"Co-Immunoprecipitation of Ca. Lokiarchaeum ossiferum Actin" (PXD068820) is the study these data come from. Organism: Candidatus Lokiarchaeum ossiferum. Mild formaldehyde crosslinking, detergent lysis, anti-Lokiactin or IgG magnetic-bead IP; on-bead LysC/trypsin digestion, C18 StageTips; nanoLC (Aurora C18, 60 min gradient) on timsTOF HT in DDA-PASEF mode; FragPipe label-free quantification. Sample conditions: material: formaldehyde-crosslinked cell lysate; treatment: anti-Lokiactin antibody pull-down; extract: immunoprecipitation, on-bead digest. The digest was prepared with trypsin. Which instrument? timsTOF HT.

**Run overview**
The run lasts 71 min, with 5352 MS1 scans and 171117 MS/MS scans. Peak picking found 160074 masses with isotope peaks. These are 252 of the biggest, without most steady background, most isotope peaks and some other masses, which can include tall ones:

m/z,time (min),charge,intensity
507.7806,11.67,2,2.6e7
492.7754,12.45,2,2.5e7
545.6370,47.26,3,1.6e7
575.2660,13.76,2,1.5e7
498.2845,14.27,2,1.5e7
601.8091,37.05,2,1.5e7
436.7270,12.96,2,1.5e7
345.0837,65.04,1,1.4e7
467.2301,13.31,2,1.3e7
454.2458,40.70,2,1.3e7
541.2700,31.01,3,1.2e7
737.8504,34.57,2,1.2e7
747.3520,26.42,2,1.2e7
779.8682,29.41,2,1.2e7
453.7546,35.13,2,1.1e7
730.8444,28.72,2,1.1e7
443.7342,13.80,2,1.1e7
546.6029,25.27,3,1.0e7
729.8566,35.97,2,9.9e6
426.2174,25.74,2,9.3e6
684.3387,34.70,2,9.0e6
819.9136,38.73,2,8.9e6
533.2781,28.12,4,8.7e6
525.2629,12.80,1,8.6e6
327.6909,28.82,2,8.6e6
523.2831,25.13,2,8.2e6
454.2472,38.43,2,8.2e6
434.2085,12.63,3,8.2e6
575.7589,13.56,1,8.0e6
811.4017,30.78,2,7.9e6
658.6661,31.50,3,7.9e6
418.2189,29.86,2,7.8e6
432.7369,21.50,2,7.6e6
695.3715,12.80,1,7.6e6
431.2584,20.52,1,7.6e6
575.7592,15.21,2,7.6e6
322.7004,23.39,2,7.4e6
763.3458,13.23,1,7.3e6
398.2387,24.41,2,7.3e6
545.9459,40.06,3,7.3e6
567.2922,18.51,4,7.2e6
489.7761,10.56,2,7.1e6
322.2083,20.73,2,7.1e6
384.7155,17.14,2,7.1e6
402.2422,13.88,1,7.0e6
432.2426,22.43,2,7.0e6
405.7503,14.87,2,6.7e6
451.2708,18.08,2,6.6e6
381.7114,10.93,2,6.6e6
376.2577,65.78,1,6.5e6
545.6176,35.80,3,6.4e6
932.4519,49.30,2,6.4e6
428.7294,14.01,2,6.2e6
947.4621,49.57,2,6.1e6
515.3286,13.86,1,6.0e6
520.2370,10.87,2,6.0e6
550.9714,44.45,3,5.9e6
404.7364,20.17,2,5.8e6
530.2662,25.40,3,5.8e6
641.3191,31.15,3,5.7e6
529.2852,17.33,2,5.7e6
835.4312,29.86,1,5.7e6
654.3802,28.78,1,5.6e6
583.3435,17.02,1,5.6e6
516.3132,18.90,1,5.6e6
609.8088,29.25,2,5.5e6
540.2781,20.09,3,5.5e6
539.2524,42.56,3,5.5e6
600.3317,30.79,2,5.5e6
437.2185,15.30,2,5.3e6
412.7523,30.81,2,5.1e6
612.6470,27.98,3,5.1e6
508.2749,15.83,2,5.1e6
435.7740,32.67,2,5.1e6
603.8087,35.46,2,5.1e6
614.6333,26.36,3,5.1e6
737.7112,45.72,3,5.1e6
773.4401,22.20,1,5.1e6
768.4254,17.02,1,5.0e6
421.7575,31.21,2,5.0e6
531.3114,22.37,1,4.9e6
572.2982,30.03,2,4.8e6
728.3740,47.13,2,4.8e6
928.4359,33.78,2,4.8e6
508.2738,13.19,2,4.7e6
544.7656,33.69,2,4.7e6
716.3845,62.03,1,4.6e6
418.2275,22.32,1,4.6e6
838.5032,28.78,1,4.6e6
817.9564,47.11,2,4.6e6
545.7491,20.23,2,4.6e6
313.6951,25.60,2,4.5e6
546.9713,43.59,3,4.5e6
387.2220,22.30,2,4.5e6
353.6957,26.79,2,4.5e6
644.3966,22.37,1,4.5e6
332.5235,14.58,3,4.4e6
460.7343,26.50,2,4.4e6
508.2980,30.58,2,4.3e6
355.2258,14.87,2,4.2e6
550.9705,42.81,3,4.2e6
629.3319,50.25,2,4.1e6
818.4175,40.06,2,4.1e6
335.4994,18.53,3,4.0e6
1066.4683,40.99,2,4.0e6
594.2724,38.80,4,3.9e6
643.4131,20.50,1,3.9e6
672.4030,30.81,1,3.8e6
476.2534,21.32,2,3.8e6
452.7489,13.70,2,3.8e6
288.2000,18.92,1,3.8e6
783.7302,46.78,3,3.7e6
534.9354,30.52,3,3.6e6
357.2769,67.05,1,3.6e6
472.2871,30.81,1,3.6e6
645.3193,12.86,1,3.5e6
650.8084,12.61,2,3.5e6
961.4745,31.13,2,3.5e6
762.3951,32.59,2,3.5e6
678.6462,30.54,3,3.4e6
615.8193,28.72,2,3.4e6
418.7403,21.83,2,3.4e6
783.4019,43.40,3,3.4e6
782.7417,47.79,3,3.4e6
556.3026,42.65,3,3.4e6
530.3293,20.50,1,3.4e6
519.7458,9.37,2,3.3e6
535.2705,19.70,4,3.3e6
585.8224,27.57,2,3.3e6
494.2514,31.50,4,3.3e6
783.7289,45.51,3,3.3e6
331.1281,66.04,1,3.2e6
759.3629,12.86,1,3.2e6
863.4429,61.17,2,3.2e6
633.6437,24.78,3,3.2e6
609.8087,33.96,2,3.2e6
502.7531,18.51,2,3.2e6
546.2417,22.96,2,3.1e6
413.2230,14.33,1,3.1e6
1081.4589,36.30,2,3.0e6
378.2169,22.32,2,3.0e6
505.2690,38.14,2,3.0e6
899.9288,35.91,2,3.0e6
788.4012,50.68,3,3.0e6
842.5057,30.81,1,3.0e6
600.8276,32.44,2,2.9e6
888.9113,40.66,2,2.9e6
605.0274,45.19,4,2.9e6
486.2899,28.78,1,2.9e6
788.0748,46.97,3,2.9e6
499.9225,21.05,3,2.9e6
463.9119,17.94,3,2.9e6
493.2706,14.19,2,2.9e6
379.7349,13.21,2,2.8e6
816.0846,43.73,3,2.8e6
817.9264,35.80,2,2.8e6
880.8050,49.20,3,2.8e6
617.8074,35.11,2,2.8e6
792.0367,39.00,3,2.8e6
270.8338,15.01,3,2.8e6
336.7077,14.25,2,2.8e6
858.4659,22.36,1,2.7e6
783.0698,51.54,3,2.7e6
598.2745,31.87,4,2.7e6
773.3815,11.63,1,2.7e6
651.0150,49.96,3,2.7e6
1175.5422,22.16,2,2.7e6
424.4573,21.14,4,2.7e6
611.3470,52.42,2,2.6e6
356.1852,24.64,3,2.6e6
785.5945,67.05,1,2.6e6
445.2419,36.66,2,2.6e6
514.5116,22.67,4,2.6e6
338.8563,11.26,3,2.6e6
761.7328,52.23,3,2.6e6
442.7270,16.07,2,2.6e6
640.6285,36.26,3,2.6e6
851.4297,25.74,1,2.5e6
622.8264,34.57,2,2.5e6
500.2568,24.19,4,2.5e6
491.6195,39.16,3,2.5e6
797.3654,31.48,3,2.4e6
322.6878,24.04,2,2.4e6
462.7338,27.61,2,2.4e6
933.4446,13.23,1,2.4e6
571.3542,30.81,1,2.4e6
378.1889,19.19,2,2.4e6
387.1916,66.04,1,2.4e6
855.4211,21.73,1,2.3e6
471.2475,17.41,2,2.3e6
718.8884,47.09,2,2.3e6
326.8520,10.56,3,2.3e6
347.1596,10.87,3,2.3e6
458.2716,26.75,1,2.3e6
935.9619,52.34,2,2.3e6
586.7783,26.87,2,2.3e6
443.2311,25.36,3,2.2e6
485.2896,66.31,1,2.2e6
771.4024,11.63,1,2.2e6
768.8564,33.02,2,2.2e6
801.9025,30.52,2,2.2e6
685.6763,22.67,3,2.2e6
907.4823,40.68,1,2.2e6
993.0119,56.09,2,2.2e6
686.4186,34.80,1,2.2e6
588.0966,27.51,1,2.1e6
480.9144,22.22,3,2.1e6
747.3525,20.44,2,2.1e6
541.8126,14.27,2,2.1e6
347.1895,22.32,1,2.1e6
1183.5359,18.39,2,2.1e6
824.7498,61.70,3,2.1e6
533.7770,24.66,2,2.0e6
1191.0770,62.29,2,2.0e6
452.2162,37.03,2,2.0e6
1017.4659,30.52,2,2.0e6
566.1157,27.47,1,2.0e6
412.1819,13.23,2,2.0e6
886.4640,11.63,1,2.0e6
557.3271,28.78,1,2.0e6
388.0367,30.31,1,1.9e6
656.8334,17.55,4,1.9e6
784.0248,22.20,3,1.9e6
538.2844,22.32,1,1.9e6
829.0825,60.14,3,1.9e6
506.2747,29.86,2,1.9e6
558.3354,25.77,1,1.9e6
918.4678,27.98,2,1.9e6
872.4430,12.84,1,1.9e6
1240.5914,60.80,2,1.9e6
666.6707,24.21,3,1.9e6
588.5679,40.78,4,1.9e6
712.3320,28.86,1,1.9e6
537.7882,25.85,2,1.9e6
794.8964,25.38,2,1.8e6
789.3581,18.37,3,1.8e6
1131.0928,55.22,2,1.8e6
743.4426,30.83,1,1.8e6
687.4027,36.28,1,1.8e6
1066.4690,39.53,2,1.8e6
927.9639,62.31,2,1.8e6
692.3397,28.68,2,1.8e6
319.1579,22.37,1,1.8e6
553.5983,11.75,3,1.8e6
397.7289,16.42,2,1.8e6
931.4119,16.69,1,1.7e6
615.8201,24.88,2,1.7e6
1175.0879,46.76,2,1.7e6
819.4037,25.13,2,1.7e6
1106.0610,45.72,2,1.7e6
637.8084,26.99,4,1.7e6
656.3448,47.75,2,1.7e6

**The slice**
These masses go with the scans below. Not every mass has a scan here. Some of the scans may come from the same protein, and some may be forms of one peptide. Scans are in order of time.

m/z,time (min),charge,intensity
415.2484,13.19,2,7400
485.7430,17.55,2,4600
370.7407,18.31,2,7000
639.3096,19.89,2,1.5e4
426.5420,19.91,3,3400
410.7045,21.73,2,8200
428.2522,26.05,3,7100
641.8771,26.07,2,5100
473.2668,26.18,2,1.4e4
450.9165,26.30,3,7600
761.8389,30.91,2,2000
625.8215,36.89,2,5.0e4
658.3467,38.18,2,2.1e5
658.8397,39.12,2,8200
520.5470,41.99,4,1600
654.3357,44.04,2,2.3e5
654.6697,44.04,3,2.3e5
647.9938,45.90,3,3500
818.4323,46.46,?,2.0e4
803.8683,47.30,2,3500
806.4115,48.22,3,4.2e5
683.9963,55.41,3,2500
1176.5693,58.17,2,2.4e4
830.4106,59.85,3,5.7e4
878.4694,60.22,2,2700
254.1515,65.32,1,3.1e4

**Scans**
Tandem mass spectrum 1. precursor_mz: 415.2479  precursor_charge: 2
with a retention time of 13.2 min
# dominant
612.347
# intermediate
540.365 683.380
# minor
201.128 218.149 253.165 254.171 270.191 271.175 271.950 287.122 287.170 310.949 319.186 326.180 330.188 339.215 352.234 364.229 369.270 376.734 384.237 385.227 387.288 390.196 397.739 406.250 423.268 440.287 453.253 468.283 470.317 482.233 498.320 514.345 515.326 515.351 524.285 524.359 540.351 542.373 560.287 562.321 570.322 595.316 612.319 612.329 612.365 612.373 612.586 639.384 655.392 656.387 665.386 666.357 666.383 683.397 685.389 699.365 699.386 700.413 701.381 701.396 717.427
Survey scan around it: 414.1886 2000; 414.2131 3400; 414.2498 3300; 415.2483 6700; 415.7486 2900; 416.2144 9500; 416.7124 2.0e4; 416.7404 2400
Rank 1: IRVAGDAK
Estimated probability: 80%
From: Uncharacterized protein (NEF87_001187, A0ABY6HR78), if the peptide is right
Fragment ions:
- 218.149: y2+ +AK
- 390.196: y4+ +GD
- 270.191: b2+ +IR
- 612.347: b6+
- 683.380: b7+ +A
- 253.165: b2-NH3+
- 352.234: b3-NH3+
- 423.268: b4-NH3+
- 595.316: b6-NH3+
- 666.357: b7-NH3+

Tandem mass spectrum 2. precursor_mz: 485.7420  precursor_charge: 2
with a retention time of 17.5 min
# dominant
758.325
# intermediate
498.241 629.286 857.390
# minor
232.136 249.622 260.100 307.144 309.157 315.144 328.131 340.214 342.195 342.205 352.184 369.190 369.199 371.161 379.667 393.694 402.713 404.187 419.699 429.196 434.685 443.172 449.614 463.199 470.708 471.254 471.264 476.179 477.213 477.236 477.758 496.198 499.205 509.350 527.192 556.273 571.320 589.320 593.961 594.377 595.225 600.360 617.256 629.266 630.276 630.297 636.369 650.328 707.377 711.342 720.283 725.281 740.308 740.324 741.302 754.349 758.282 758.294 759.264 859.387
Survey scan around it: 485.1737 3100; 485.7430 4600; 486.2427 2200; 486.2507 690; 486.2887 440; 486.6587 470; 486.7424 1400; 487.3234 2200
Rank 1: LVEMEHGR
Estimated probability: 99%
From: ABC transporter ATP-binding protein (NEF87_004356, A0ABY6HX17)
Fragment ions:
- 232.136: y2+ +GR
- 369.199: y3+ +H
- 498.241: y4+ +E
- 249.622: y4++
- 629.286: y5+ +M
- 315.144: y5++
- 758.325: y6+ +E
- 379.667: y6++
- 857.390: y7+ +V
- 429.196: y7++
- 342.205: b3+ +LVE
- 740.308: y6-H2O+
- 741.302: y6-NH3+
- 477.236: precursor-NH3++
- 527.192: int. EMEH

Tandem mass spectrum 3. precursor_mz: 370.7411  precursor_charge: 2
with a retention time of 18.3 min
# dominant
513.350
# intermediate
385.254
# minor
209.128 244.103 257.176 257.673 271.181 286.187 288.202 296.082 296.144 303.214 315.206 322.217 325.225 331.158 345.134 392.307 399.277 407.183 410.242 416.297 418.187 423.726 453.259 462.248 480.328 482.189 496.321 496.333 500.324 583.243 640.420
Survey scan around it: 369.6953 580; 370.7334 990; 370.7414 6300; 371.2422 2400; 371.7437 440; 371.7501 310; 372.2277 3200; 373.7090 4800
Rank 1: GGIPIRK
Estimated probability: 55%
From: Small ribosomal subunit protein eS6 (rps6e, A0ABY6HRG8), if the peptide is right
Fragment ions:
- 303.214: y2+ +RK
- 416.297: y3+ +I
- 513.350: y4+ +P
- 257.176: y4++
- 286.187: y2-NH3+
- 399.277: y3-NH3+
- 496.321: y4-NH3+
- 480.328: int. IPIR

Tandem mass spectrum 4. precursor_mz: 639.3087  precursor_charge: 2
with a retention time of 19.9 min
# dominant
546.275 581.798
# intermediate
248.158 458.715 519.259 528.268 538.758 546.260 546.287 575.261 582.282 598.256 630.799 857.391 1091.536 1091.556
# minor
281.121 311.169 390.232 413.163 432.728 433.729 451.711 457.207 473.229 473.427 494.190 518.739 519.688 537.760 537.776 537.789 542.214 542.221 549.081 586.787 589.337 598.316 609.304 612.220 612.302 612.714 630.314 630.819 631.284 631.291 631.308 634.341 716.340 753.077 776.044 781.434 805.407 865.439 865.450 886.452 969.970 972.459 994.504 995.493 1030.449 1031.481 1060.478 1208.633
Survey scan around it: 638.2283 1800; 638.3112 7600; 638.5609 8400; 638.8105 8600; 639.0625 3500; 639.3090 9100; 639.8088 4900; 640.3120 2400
Rank 1: DAPEEFRGQTK
Estimated probability: 99%
From: Small ribosomal subunit protein eS6 (rps6e, A0ABY6HRG8)
Fragment ions:
- 248.158: y2+ +TK
- 589.337: y5+ +RGQ
- 865.450: y7+ +EF
- 994.504: y8+ +E
- 1091.556: y9+ +P
- 546.275: y9++
- 581.798: y10++ +A
- 413.163: b4+
- 542.214: b5+ +E
- 451.711: b8++ +FRG
- 1030.449: b9+ +Q
- 537.760: y9-NH3++
- 630.314: precursor-H2O++
- 630.799: precursor-NH3++
- 630.819: precursor-H2O++ 13C

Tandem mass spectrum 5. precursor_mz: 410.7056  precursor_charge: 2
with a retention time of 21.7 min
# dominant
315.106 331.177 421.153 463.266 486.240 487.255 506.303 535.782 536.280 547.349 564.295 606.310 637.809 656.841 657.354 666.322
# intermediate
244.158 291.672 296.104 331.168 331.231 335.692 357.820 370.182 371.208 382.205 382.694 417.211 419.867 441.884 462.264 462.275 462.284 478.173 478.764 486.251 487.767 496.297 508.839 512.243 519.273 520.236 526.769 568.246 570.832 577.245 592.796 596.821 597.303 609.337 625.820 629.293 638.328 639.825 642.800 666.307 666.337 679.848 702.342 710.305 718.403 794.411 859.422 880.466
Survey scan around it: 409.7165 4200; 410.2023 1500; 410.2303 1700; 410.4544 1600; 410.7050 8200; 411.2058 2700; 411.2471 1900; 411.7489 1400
Rank 1: GPC(cam)YVPK
Estimated probability: 90%
From: Small ribosomal subunit protein eS6 (rps6e, A0ABY6HRG8)
Fragment ions:
- 506.303: y4+
- 666.322: y5+ +C(cam)
- 478.173: b4+
- 577.245: b5+ +V

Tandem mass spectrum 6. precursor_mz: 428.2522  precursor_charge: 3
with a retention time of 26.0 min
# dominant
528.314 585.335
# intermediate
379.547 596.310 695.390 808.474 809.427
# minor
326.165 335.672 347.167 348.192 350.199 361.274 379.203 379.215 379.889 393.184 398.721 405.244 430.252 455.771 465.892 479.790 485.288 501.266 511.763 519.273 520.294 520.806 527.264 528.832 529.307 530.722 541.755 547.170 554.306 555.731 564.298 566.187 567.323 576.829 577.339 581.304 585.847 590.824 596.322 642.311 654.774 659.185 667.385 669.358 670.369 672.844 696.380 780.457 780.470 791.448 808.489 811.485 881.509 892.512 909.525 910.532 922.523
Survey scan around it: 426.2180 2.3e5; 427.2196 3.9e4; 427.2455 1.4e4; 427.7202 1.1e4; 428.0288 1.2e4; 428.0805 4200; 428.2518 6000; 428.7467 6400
Rank 1: INPVRDQVITK
Estimated probability: 98%
From: OB domain-containing protein (NEF87_002662, A0ABY6HU33)
Fragment ions:
- 430.252: y7++
- 479.790: y8++ +V
- 528.314: y9++ +P
- 585.335: y10++ +N
- 695.390: b6+
- 348.192: b6++
- 922.523: b8+ +QV
- 576.829: y10-NH3++
- 667.385: a6+

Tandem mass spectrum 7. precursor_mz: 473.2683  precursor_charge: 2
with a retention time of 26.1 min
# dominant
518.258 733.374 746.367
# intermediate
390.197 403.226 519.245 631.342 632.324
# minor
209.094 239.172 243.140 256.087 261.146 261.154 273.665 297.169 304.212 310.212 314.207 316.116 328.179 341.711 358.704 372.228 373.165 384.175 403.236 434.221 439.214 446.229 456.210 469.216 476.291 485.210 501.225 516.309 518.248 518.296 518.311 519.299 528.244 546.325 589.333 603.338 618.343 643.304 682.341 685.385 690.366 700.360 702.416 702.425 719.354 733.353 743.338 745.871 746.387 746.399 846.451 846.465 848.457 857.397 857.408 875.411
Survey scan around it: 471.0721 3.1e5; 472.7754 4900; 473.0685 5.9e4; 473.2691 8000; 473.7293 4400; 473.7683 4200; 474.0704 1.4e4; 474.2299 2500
Rank 1: VITLEENK
Estimated probability: 99%
From: Small ribosomal subunit protein eS6 (rps6e, A0ABY6HRG8)
Fragment ions:
- 261.154: y2+ +NK
- 390.197: y3+ +E
- 519.245: y4+ +E
- 632.324: y5+ +L
- 733.374: y6+ +T
- 846.451: y7+ +I
- 314.207: b3+ +VIT
- 685.385: b6+ +LEE
- 373.165: y3-NH3+
- 501.225: y4-H2O+

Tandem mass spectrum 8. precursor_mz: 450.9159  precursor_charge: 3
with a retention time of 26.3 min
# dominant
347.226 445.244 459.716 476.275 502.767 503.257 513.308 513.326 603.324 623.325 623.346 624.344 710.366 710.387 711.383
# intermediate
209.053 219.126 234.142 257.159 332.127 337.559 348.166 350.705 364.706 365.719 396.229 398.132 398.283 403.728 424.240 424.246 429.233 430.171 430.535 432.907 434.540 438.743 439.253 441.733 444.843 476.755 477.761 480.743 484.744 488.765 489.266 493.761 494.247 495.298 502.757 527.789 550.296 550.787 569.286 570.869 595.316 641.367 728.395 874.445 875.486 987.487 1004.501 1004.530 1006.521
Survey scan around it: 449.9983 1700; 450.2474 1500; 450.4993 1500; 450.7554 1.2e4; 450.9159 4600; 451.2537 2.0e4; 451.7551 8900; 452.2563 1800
Rank 1: RKLDQSFEISK
Estimated probability: 99%
From: OB domain-containing protein (NEF87_002662, A0ABY6HU33)
Fragment ions:
- 234.142: y2+ +SK
- 347.226: y3+ +I
- 476.275: y4+ +E
- 623.346: y5+ +F
- 710.366: y6+ +S
- 398.283: b3+ +RKL
- 513.308: b4+ +D
- 257.159: b4++
- 641.367: b5+ +Q
- 728.395: b6+ +S
- 364.706: b6++
- 1004.501: b8+ +FE
- 502.757: b8++
- 495.298: b4-H2O+
- 624.344: b5-NH3+
- 710.387: b6-H2O+
- 711.383: b6-NH3+
- 429.233: b7-H2O++
- 987.487: b8-NH3+
- 493.761: b8-H2O++
- 494.247: b8-NH3++
- 550.296: b9-H2O++
- 550.787: b9-NH3++
- 445.244: precursor-NH3+++

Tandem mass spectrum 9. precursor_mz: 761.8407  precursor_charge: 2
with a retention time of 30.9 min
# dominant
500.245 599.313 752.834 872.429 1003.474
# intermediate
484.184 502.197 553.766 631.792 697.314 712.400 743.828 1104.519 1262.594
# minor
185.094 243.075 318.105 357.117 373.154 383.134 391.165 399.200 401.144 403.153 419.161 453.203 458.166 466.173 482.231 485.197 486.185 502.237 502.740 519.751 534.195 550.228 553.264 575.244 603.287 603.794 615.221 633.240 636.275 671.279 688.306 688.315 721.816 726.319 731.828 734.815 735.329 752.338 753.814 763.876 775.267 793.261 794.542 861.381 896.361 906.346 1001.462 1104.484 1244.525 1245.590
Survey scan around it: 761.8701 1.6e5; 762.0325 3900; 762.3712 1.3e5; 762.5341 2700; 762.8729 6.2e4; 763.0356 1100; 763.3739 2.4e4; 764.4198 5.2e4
Rank 1: EMGTTMC(cam)IVTHDK
Estimated probability: 99%
From: ABC transporter ATP-binding protein (NEF87_004356, A0ABY6HX17)
Fragment ions:
- 399.200: y3+ +HDK
- 500.245: y4+ +T
- 599.313: y5+ +V
- 712.400: y6+ +I
- 872.429: y7+ +C(cam)
- 1003.474: y8+ +M
- 502.237: y8++
- 1104.519: y9+ +T
- 603.287: y10++ +T
- 1262.594: y11+ +G
- 631.792: y11++
- 697.314: y12++ +M
- 419.161: b4+
- 482.231: y4-H2O+
- 688.315: y12-H2O++
- 243.075: b2-H2O+
- 401.144: b4-H2O+
- 502.197: b5-H2O+
- 633.240: b6-H2O+
- 793.261: b7-H2O+
- 906.346: b8-H2O+
- 391.165: a4+
- 752.834: precursor-H2O++
- 502.740: y8++ 13C
- 603.794: y10++ 13C

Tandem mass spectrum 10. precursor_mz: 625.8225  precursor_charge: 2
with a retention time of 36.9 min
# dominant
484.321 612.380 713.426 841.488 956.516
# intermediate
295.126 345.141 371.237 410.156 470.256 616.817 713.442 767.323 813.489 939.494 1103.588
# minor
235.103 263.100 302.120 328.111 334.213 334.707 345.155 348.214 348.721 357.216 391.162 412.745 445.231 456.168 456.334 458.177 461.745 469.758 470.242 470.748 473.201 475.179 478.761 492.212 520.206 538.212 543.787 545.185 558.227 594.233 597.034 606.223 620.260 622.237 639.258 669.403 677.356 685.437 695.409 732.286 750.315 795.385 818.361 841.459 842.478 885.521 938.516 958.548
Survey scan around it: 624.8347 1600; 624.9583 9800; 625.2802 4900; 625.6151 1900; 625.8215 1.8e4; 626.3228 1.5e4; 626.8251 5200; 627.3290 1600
Rank 1: RITIQTQDFE
Estimated probability: 99%
From: Uncharacterized protein (NEF87_001187, A0ABY6HR78)
Fragment ions:
- 295.126: y2+ +FE
- 410.156: y3+ +D
- 538.212: y4+ +Q
- 639.258: y5+ +T
- 767.323: y6+ +Q
- 371.237: b3+ +RIT
- 484.321: b4+ +I
- 612.380: b5+ +Q
- 713.426: b6+ +T
- 357.216: b6++
- 841.488: b7+ +Q
- 956.516: b8+ +D
- 478.761: b8++
- 1103.588: b9+ +F
- 520.206: y4-H2O+
- 622.237: y5-NH3+
- 695.409: b6-H2O+
- 348.214: b6-H2O++
- 938.516: b8-H2O+
- 939.494: b8-NH3+
- 469.758: b8-H2O++
- 470.242: b8-NH3++
- 543.787: b9-NH3++
- 813.489: a7+
- 616.817: precursor-H2O++
- 263.100: int. DF
- 345.141: int. TQD
- 391.162: int. QDF

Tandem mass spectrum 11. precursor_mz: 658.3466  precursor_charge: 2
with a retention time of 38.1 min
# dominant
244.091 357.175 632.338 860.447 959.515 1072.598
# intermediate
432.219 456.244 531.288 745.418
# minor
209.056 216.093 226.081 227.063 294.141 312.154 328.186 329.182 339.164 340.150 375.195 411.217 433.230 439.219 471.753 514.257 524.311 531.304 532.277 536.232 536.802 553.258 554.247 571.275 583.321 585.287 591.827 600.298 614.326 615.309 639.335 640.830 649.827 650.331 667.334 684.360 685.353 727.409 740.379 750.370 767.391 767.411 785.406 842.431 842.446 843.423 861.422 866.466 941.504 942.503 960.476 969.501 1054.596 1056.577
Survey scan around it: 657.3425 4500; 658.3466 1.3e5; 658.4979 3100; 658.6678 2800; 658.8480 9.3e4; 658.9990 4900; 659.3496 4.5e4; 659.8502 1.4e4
Rank 1: DQIVDLTVGNNK
Estimated probability: 99%
From: Keratin, type I cytoskeletal 9 (KRT9, P35527, Homo sapiens) (or a close relative), a common contaminant
Fragment ions:
- 375.195: y3+ +NNK
- 432.219: y4+ +G
- 531.288: y5+ +V
- 632.338: y6+ +T
- 745.418: y7+ +L
- 860.447: y8+ +D
- 959.515: y9+ +V
- 1072.598: y10+ +I
- 536.802: y10++
- 244.091: b2+ +DQ
- 357.175: b3+ +I
- 456.244: b4+ +V
- 571.275: b5+ +D
- 684.360: b6+ +L
- 785.406: b7+ +T
- 941.504: b9+ +VG
- 514.257: y5-NH3+
- 614.326: y6-H2O+
- 615.309: y6-NH3+
- 727.409: y7-H2O+
- 842.431: y8-H2O+
- 843.423: y8-NH3+
- 471.753: y9-NH3++
- 1054.596: y10-H2O+
- 591.827: y11-H2O++
- 226.081: b2-H2O+
- 227.063: b2-NH3+
- 339.164: b3-H2O+
- 340.150: b3-NH3+
- 439.219: b4-NH3+
- 553.258: b5-H2O+
- 554.247: b5-NH3+
- 667.334: b6-NH3+
- 767.391: b7-H2O+
- 866.466: b8-H2O+
- 329.182: a3+
- 649.827: precursor-NH3++
- 328.186: int. IVD
- 650.331: precursor-NH3++ 13C

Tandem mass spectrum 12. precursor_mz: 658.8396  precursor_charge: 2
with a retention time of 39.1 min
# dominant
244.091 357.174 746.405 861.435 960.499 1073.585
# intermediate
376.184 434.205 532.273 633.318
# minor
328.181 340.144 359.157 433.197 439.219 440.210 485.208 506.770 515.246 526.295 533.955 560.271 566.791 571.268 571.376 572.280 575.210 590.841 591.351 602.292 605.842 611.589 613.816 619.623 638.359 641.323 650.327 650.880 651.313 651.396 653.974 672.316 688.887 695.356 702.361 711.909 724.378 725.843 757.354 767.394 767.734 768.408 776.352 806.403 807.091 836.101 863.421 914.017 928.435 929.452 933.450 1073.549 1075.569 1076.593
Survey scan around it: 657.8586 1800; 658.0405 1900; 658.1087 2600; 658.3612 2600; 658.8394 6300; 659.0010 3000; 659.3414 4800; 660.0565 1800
Against scan 11, the neutral mass is about 0.99 Da heavier. Shared peaks include scan 11's b2+, b3+ and b5+. Moved by the same mass: scan 11's y3+ to 376.184, y4+ to 433.197, y5+ to 532.273, y6+ to 633.318, y7+ to 746.405.
Rank 1: DQIVDLTVGNN(deam)K
Estimated probability: 65%
Competing matches: DQIVDLTVGN(deam)NK [35%]
The fragments leave the site open.
From: Keratin, type I cytoskeletal 9 (KRT9, P35527, Homo sapiens) (or a close relative), a common contaminant
Fragment ions under the best match:
- 376.184: y3+ +NN(deam)K
- 433.197: y4+ +G
- 532.273: y5+ +V
- 633.318: y6+ +T
- 746.405: y7+ +L
- 861.435: y8+ +D
- 960.499: y9+ +V
- 1073.585: y10+ +I
- 244.091: b2+ +DQ
- 357.174: b3+ +I
- 571.268: b5+ +VD
- 359.157: y3-NH3+
- 515.246: y5-NH3+
- 340.144: b3-NH3+
- 439.219: b4-NH3+
- 767.394: b7-H2O+
- 650.327: precursor-NH3++

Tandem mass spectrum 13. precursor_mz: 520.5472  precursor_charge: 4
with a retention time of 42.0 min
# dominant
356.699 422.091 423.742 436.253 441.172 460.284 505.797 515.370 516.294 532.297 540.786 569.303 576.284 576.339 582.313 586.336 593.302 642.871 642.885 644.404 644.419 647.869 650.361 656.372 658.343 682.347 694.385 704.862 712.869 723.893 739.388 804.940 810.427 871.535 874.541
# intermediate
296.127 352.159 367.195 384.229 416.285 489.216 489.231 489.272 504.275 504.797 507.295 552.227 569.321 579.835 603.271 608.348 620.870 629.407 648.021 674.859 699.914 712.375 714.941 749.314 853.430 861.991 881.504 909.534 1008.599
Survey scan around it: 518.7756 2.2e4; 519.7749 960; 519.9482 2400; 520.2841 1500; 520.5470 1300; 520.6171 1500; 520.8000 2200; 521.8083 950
Rank 1: IKDPNNLIYHNLEVLRK
Estimated probability: 99%
From: OB domain-containing protein (NEF87_002662, A0ABY6HU33)
Fragment ions:
- 515.370: y4+
- 644.404: y5+ +E
- 871.535: y7+ +NL
- 1008.599: y8+ +H
- 504.797: y8++
- 586.336: y9++ +Y
- 642.871: y10++ +I
- 861.991: y14++
- 682.347: b6+
- 804.940: y13-NH3++
- 436.253: b4-H2O+
- 516.294: precursor-NH3++++
- 441.172: int. DPNN

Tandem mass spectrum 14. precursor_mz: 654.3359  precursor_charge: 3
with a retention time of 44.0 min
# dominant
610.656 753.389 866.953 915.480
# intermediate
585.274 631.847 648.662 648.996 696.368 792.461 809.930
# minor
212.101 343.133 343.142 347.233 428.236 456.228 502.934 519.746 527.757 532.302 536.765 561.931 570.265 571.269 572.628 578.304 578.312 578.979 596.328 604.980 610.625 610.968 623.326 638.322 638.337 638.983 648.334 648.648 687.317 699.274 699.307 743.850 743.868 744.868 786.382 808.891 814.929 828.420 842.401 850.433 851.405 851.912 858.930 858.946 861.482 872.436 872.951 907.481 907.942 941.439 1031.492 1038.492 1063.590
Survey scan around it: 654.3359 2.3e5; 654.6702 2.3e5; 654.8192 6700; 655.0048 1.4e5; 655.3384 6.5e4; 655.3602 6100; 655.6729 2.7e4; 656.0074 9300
Rank 1: no confident match

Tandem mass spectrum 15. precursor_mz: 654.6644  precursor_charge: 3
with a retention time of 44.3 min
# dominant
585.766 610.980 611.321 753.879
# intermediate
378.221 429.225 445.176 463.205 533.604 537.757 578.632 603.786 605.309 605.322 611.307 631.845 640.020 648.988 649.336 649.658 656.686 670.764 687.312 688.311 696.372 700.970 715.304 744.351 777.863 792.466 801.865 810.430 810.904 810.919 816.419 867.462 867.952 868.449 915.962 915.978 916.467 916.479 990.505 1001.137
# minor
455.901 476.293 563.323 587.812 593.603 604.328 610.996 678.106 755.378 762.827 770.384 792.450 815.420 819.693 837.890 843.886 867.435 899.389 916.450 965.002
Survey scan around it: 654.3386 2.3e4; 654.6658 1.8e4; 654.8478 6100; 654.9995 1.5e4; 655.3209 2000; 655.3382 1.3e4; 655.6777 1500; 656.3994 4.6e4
Rank 1: unknown

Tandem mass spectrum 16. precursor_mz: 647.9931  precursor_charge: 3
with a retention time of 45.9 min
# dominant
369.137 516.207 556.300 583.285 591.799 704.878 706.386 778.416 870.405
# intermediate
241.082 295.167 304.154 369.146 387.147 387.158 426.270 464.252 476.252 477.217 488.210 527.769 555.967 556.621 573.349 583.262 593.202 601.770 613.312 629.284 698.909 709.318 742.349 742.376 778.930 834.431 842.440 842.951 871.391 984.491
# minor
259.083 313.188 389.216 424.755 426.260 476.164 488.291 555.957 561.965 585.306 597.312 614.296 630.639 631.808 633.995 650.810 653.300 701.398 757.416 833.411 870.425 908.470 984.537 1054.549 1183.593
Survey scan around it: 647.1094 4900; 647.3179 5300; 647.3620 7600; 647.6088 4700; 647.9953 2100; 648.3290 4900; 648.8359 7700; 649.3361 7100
Rank 1: EEQFILQAIQEHGQSGK
Estimated probability: 99%
From: Uncharacterized protein (NEF87_001432, A0ABY6HQI2)
Fragment ions:
- 476.252: y5+
- 613.312: y6+ +H
- 742.349: y7+ +E
- 870.405: y8+ +Q
- 527.769: y10++ +AI
- 591.799: y11++ +Q
- 704.878: y13++ +IL
- 778.416: y14++ +F
- 842.440: y15++ +Q
- 561.965: y15+++
- 387.147: b3+ +EEQ
- 583.285: y11-NH3++
- 241.082: b2-H2O+
- 369.137: b3-H2O+
- 516.207: b4-H2O+
- 629.284: b5-H2O+
- 742.376: b6-H2O+
- 870.425: b7-H2O+
- 1054.549: b9-H2O+
- 1183.593: b10-NH3+
- 313.188: int. LQA
- 389.216: int. QFI
- 426.270: int. ILQA

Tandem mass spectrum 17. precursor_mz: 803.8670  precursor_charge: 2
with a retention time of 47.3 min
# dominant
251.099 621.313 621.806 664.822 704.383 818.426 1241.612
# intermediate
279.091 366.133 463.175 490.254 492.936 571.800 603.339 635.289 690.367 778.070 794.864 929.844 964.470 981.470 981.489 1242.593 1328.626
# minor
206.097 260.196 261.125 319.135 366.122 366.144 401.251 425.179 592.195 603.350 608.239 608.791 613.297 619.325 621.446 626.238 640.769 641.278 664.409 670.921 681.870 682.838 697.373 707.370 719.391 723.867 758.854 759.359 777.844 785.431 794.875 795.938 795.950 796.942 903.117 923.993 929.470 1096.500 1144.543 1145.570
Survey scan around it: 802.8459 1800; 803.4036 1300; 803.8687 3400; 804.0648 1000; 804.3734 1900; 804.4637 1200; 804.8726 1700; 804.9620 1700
Rank 1: N(deam)YSPYYNTIDDLK
Estimated probability: 98%
From: Keratin, type I cytoskeletal 9 (KRT9, P35527, Homo sapiens) (or a close relative), a common contaminant
Fragment ions:
- 260.196: y2+ +LK
- 490.254: y4+ +DD
- 603.339: y5+ +I
- 704.383: y6+ +T
- 818.426: y7+ +N
- 981.489: y8+ +Y
- 1144.543: y9+ +Y
- 1241.612: y10+ +P
- 621.313: y10++
- 1328.626: y11+ +S
- 664.822: y11++
- 366.133: b3+ +N(deam)YS
- 463.175: b4+ +P
- 626.238: b5+ +Y
- 964.470: y8-NH3+
- 608.239: b5-H2O+
- 251.099: a2+
- 794.864: precursor-H2O++
- 261.125: int. PY

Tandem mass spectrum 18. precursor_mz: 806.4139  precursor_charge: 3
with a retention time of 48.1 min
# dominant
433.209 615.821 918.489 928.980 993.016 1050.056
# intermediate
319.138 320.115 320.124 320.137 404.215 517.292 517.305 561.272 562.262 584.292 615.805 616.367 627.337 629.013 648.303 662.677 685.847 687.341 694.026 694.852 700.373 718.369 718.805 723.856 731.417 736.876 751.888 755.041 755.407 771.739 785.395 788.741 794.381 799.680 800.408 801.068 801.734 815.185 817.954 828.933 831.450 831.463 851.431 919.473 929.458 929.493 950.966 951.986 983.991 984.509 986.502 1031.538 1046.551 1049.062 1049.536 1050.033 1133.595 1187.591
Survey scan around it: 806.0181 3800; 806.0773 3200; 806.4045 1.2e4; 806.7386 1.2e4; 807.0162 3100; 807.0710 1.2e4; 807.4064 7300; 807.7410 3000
Rank 1: NGFIQRLKDDPSQSTNVLGEAK
Estimated probability: 75%
Fragment ions:
- 404.215: y4+
- 517.292: y5+ +L
- 616.367: y6+ +V
- 831.463: y8+ +TN
- 918.489: y9+ +S
- 1046.551: y10+ +Q
- 1133.595: y11+ +S
- 615.821: y12++ +P
- 851.431: y16++
- 929.493: y17++ +R
- 1050.056: y19++ +IQ
- 700.373: y19+++
- 319.138: b3+ +NGF
- 950.966: b17++
- 984.509: y18-H2O++
- 785.395: b14-NH3++
- 800.408: precursor-H2O+++

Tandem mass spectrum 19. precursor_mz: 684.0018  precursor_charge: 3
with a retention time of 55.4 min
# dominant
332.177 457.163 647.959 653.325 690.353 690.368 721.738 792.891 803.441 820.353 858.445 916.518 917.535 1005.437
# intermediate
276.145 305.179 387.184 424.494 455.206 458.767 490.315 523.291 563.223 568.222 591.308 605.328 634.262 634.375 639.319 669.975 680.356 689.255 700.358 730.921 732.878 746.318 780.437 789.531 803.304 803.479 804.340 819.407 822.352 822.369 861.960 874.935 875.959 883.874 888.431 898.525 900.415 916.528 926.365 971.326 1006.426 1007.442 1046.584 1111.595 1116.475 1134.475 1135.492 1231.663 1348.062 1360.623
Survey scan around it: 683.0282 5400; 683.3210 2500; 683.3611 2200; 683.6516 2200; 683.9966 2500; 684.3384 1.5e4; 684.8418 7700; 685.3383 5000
Rank 1: RTFIGDLIEGQWNDEEK
Estimated probability: 90%
From: OB domain-containing protein (NEF87_002662, A0ABY6HU33)
Fragment ions:
- 634.262: y5+
- 820.353: y6+ +W
- 1005.437: y8+ +GQ
- 1134.475: y9+ +E
- 1360.623: y11+ +LI
- 690.353: b6+
- 803.441: b7+ +L
- 916.528: b8+ +I
- 458.767: b8++
- 523.291: b9++ +E
- 387.184: y3-H2O+
- 1116.475: y9-H2O+
- 898.525: b8-H2O+
- 700.358: b12-NH3++

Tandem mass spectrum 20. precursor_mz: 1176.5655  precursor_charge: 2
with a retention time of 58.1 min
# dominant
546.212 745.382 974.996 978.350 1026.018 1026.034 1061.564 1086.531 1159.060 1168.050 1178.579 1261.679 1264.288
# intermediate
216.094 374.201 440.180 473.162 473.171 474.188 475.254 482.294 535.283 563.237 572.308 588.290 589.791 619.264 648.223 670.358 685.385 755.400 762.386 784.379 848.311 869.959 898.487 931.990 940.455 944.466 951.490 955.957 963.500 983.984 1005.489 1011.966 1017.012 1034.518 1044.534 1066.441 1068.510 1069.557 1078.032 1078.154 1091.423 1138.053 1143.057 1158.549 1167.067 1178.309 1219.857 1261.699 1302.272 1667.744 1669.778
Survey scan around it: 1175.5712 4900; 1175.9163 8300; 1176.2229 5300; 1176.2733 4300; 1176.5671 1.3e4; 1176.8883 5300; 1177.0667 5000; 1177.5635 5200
Rank 1: STGKPTLYNVSLIMSDTASTCY
Estimated probability: 85%
Fragment ions:
- 473.171: y4+
- 978.350: y9+
- 1091.423: y10+ +I
- 1667.744: y15+
- 374.201: b4+
- 572.308: b6+ +PT
- 685.385: b7+ +L
- 1061.564: b10+ +YNV
- 1261.679: b12+ +SL
- 983.984: b19++
- 1034.518: b20++ +T
- 944.466: b9-H2O+
- 1044.534: b10-NH3+
- 974.996: b19-H2O++
- 1026.018: b20-NH3++
- 1168.050: precursor-NH3++
- 475.254: int. PTLY

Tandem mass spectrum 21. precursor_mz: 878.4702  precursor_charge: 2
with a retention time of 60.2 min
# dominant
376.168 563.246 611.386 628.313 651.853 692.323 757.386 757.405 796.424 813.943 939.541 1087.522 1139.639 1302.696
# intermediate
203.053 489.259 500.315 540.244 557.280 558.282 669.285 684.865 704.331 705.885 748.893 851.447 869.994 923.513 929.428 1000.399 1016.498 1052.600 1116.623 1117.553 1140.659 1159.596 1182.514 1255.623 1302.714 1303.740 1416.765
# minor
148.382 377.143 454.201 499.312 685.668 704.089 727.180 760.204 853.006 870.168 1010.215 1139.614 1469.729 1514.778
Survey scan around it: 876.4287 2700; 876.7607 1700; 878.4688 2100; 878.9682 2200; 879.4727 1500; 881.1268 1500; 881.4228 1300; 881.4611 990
Rank 1: (ac)-SLPNYSLEQALTHLK
Estimated probability: 99%
From: Tetratricopeptide repeat protein (NEF87_005049, A0ABY6I265)
Fragment ions:
- 611.386: y5+
- 939.541: y8+ +EQA
- 1052.600: y9+ +L
- 1139.639: y10+ +S
- 1302.714: y11+ +Y
- 651.853: y11++
- 1416.765: y12+ +N
- 757.405: y13++ +P
- 813.943: y14++ +L
- 704.331: b6+
- 748.893: y13-NH3++
- 929.428: b8-NH3+
- 796.424: b14-H2O++

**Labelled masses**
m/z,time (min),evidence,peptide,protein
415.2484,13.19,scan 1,IRVAGDAK (uncertain),"Uncharacterized protein (A0ABY6HR78), if the peptide is right"
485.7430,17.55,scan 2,LVEMEHGR,ABC transporter ATP-binding protein (A0ABY6HX17)
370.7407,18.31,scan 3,GGIPIRK (uncertain),"rps6e, if the peptide is right"
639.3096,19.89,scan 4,DAPEEFRGQTK,rps6e
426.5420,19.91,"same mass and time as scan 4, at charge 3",DAPEEFRGQTK,rps6e
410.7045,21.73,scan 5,GPC(cam)YVPK,rps6e
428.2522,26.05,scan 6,INPVRDQVITK,OB domain-containing protein (A0ABY6HU33)
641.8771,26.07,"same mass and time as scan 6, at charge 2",INPVRDQVITK,OB domain-containing protein (A0ABY6HU33)
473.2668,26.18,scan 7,VITLEENK,rps6e
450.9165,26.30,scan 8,RKLDQSFEISK,OB domain-containing protein (A0ABY6HU33)
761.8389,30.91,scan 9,EMGTTMC(cam)IVTHDK,ABC transporter ATP-binding protein (A0ABY6HX17)
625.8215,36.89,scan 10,RITIQTQDFE,Uncharacterized protein (A0ABY6HR78)
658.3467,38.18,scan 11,DQIVDLTVGNNK,"KRT9 of Homo sapiens (or a close relative), a contaminant"
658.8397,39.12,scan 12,DQIVDLTVGNN(deam)K (site uncertain),"KRT9 of Homo sapiens (or a close relative), a contaminant"
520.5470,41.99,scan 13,IKDPNNLIYHNLEVLRK,OB domain-containing protein (A0ABY6HU33)
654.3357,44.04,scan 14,unassigned,-
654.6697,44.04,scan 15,unassigned,-
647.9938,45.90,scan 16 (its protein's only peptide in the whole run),EEQFILQAIQEHGQSGK,Uncharacterized protein (A0ABY6HQI2) (rests on one peptide)
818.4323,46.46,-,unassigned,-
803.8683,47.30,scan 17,N(deam)YSPYYNTIDDLK,"KRT9 of Homo sapiens (or a close relative), a contaminant"
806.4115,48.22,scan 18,NGFIQRLKDDPSQSTNVLGEAK (uncertain),-
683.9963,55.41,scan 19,RTFIGDLIEGQWNDEEK,OB domain-containing protein (A0ABY6HU33)
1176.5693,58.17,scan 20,STGKPTLYNVSLIMSDTASTCY,-
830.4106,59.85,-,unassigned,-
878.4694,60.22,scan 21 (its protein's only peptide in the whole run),(ac)-SLPNYSLEQALTHLK,Tetratricopeptide repeat protein (A0ABY6I265) (rests on one peptide)
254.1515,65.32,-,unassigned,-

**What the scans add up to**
- Scans 2 and 9: 2 peptides of ABC transporter ATP-binding protein (NEF87_004356, A0ABY6HX17). These scans cover residues 194-206 and 215-222 of its 226 residues.
- Scans 4, 5 and 7: 3 peptides of Small ribosomal subunit protein eS6 (rps6e, A0ABY6HRG8). These scans cover residues 16-34 and 88-94 of its 139 residues. Scan 3 may belong here too.
- Scans 6, 8, 13 and 19: 4 peptides of OB domain-containing protein (NEF87_002662, A0ABY6HU33). These scans cover residues 22-38, 137-164 and 199-209 of its 278 residues.
- Scans 11, 12 and 17: 2 peptides of Keratin, type I cytoskeletal 9 (KRT9, P35527, Homo sapiens), a common contaminant. These scans cover residues 200-224 of its 623 residues.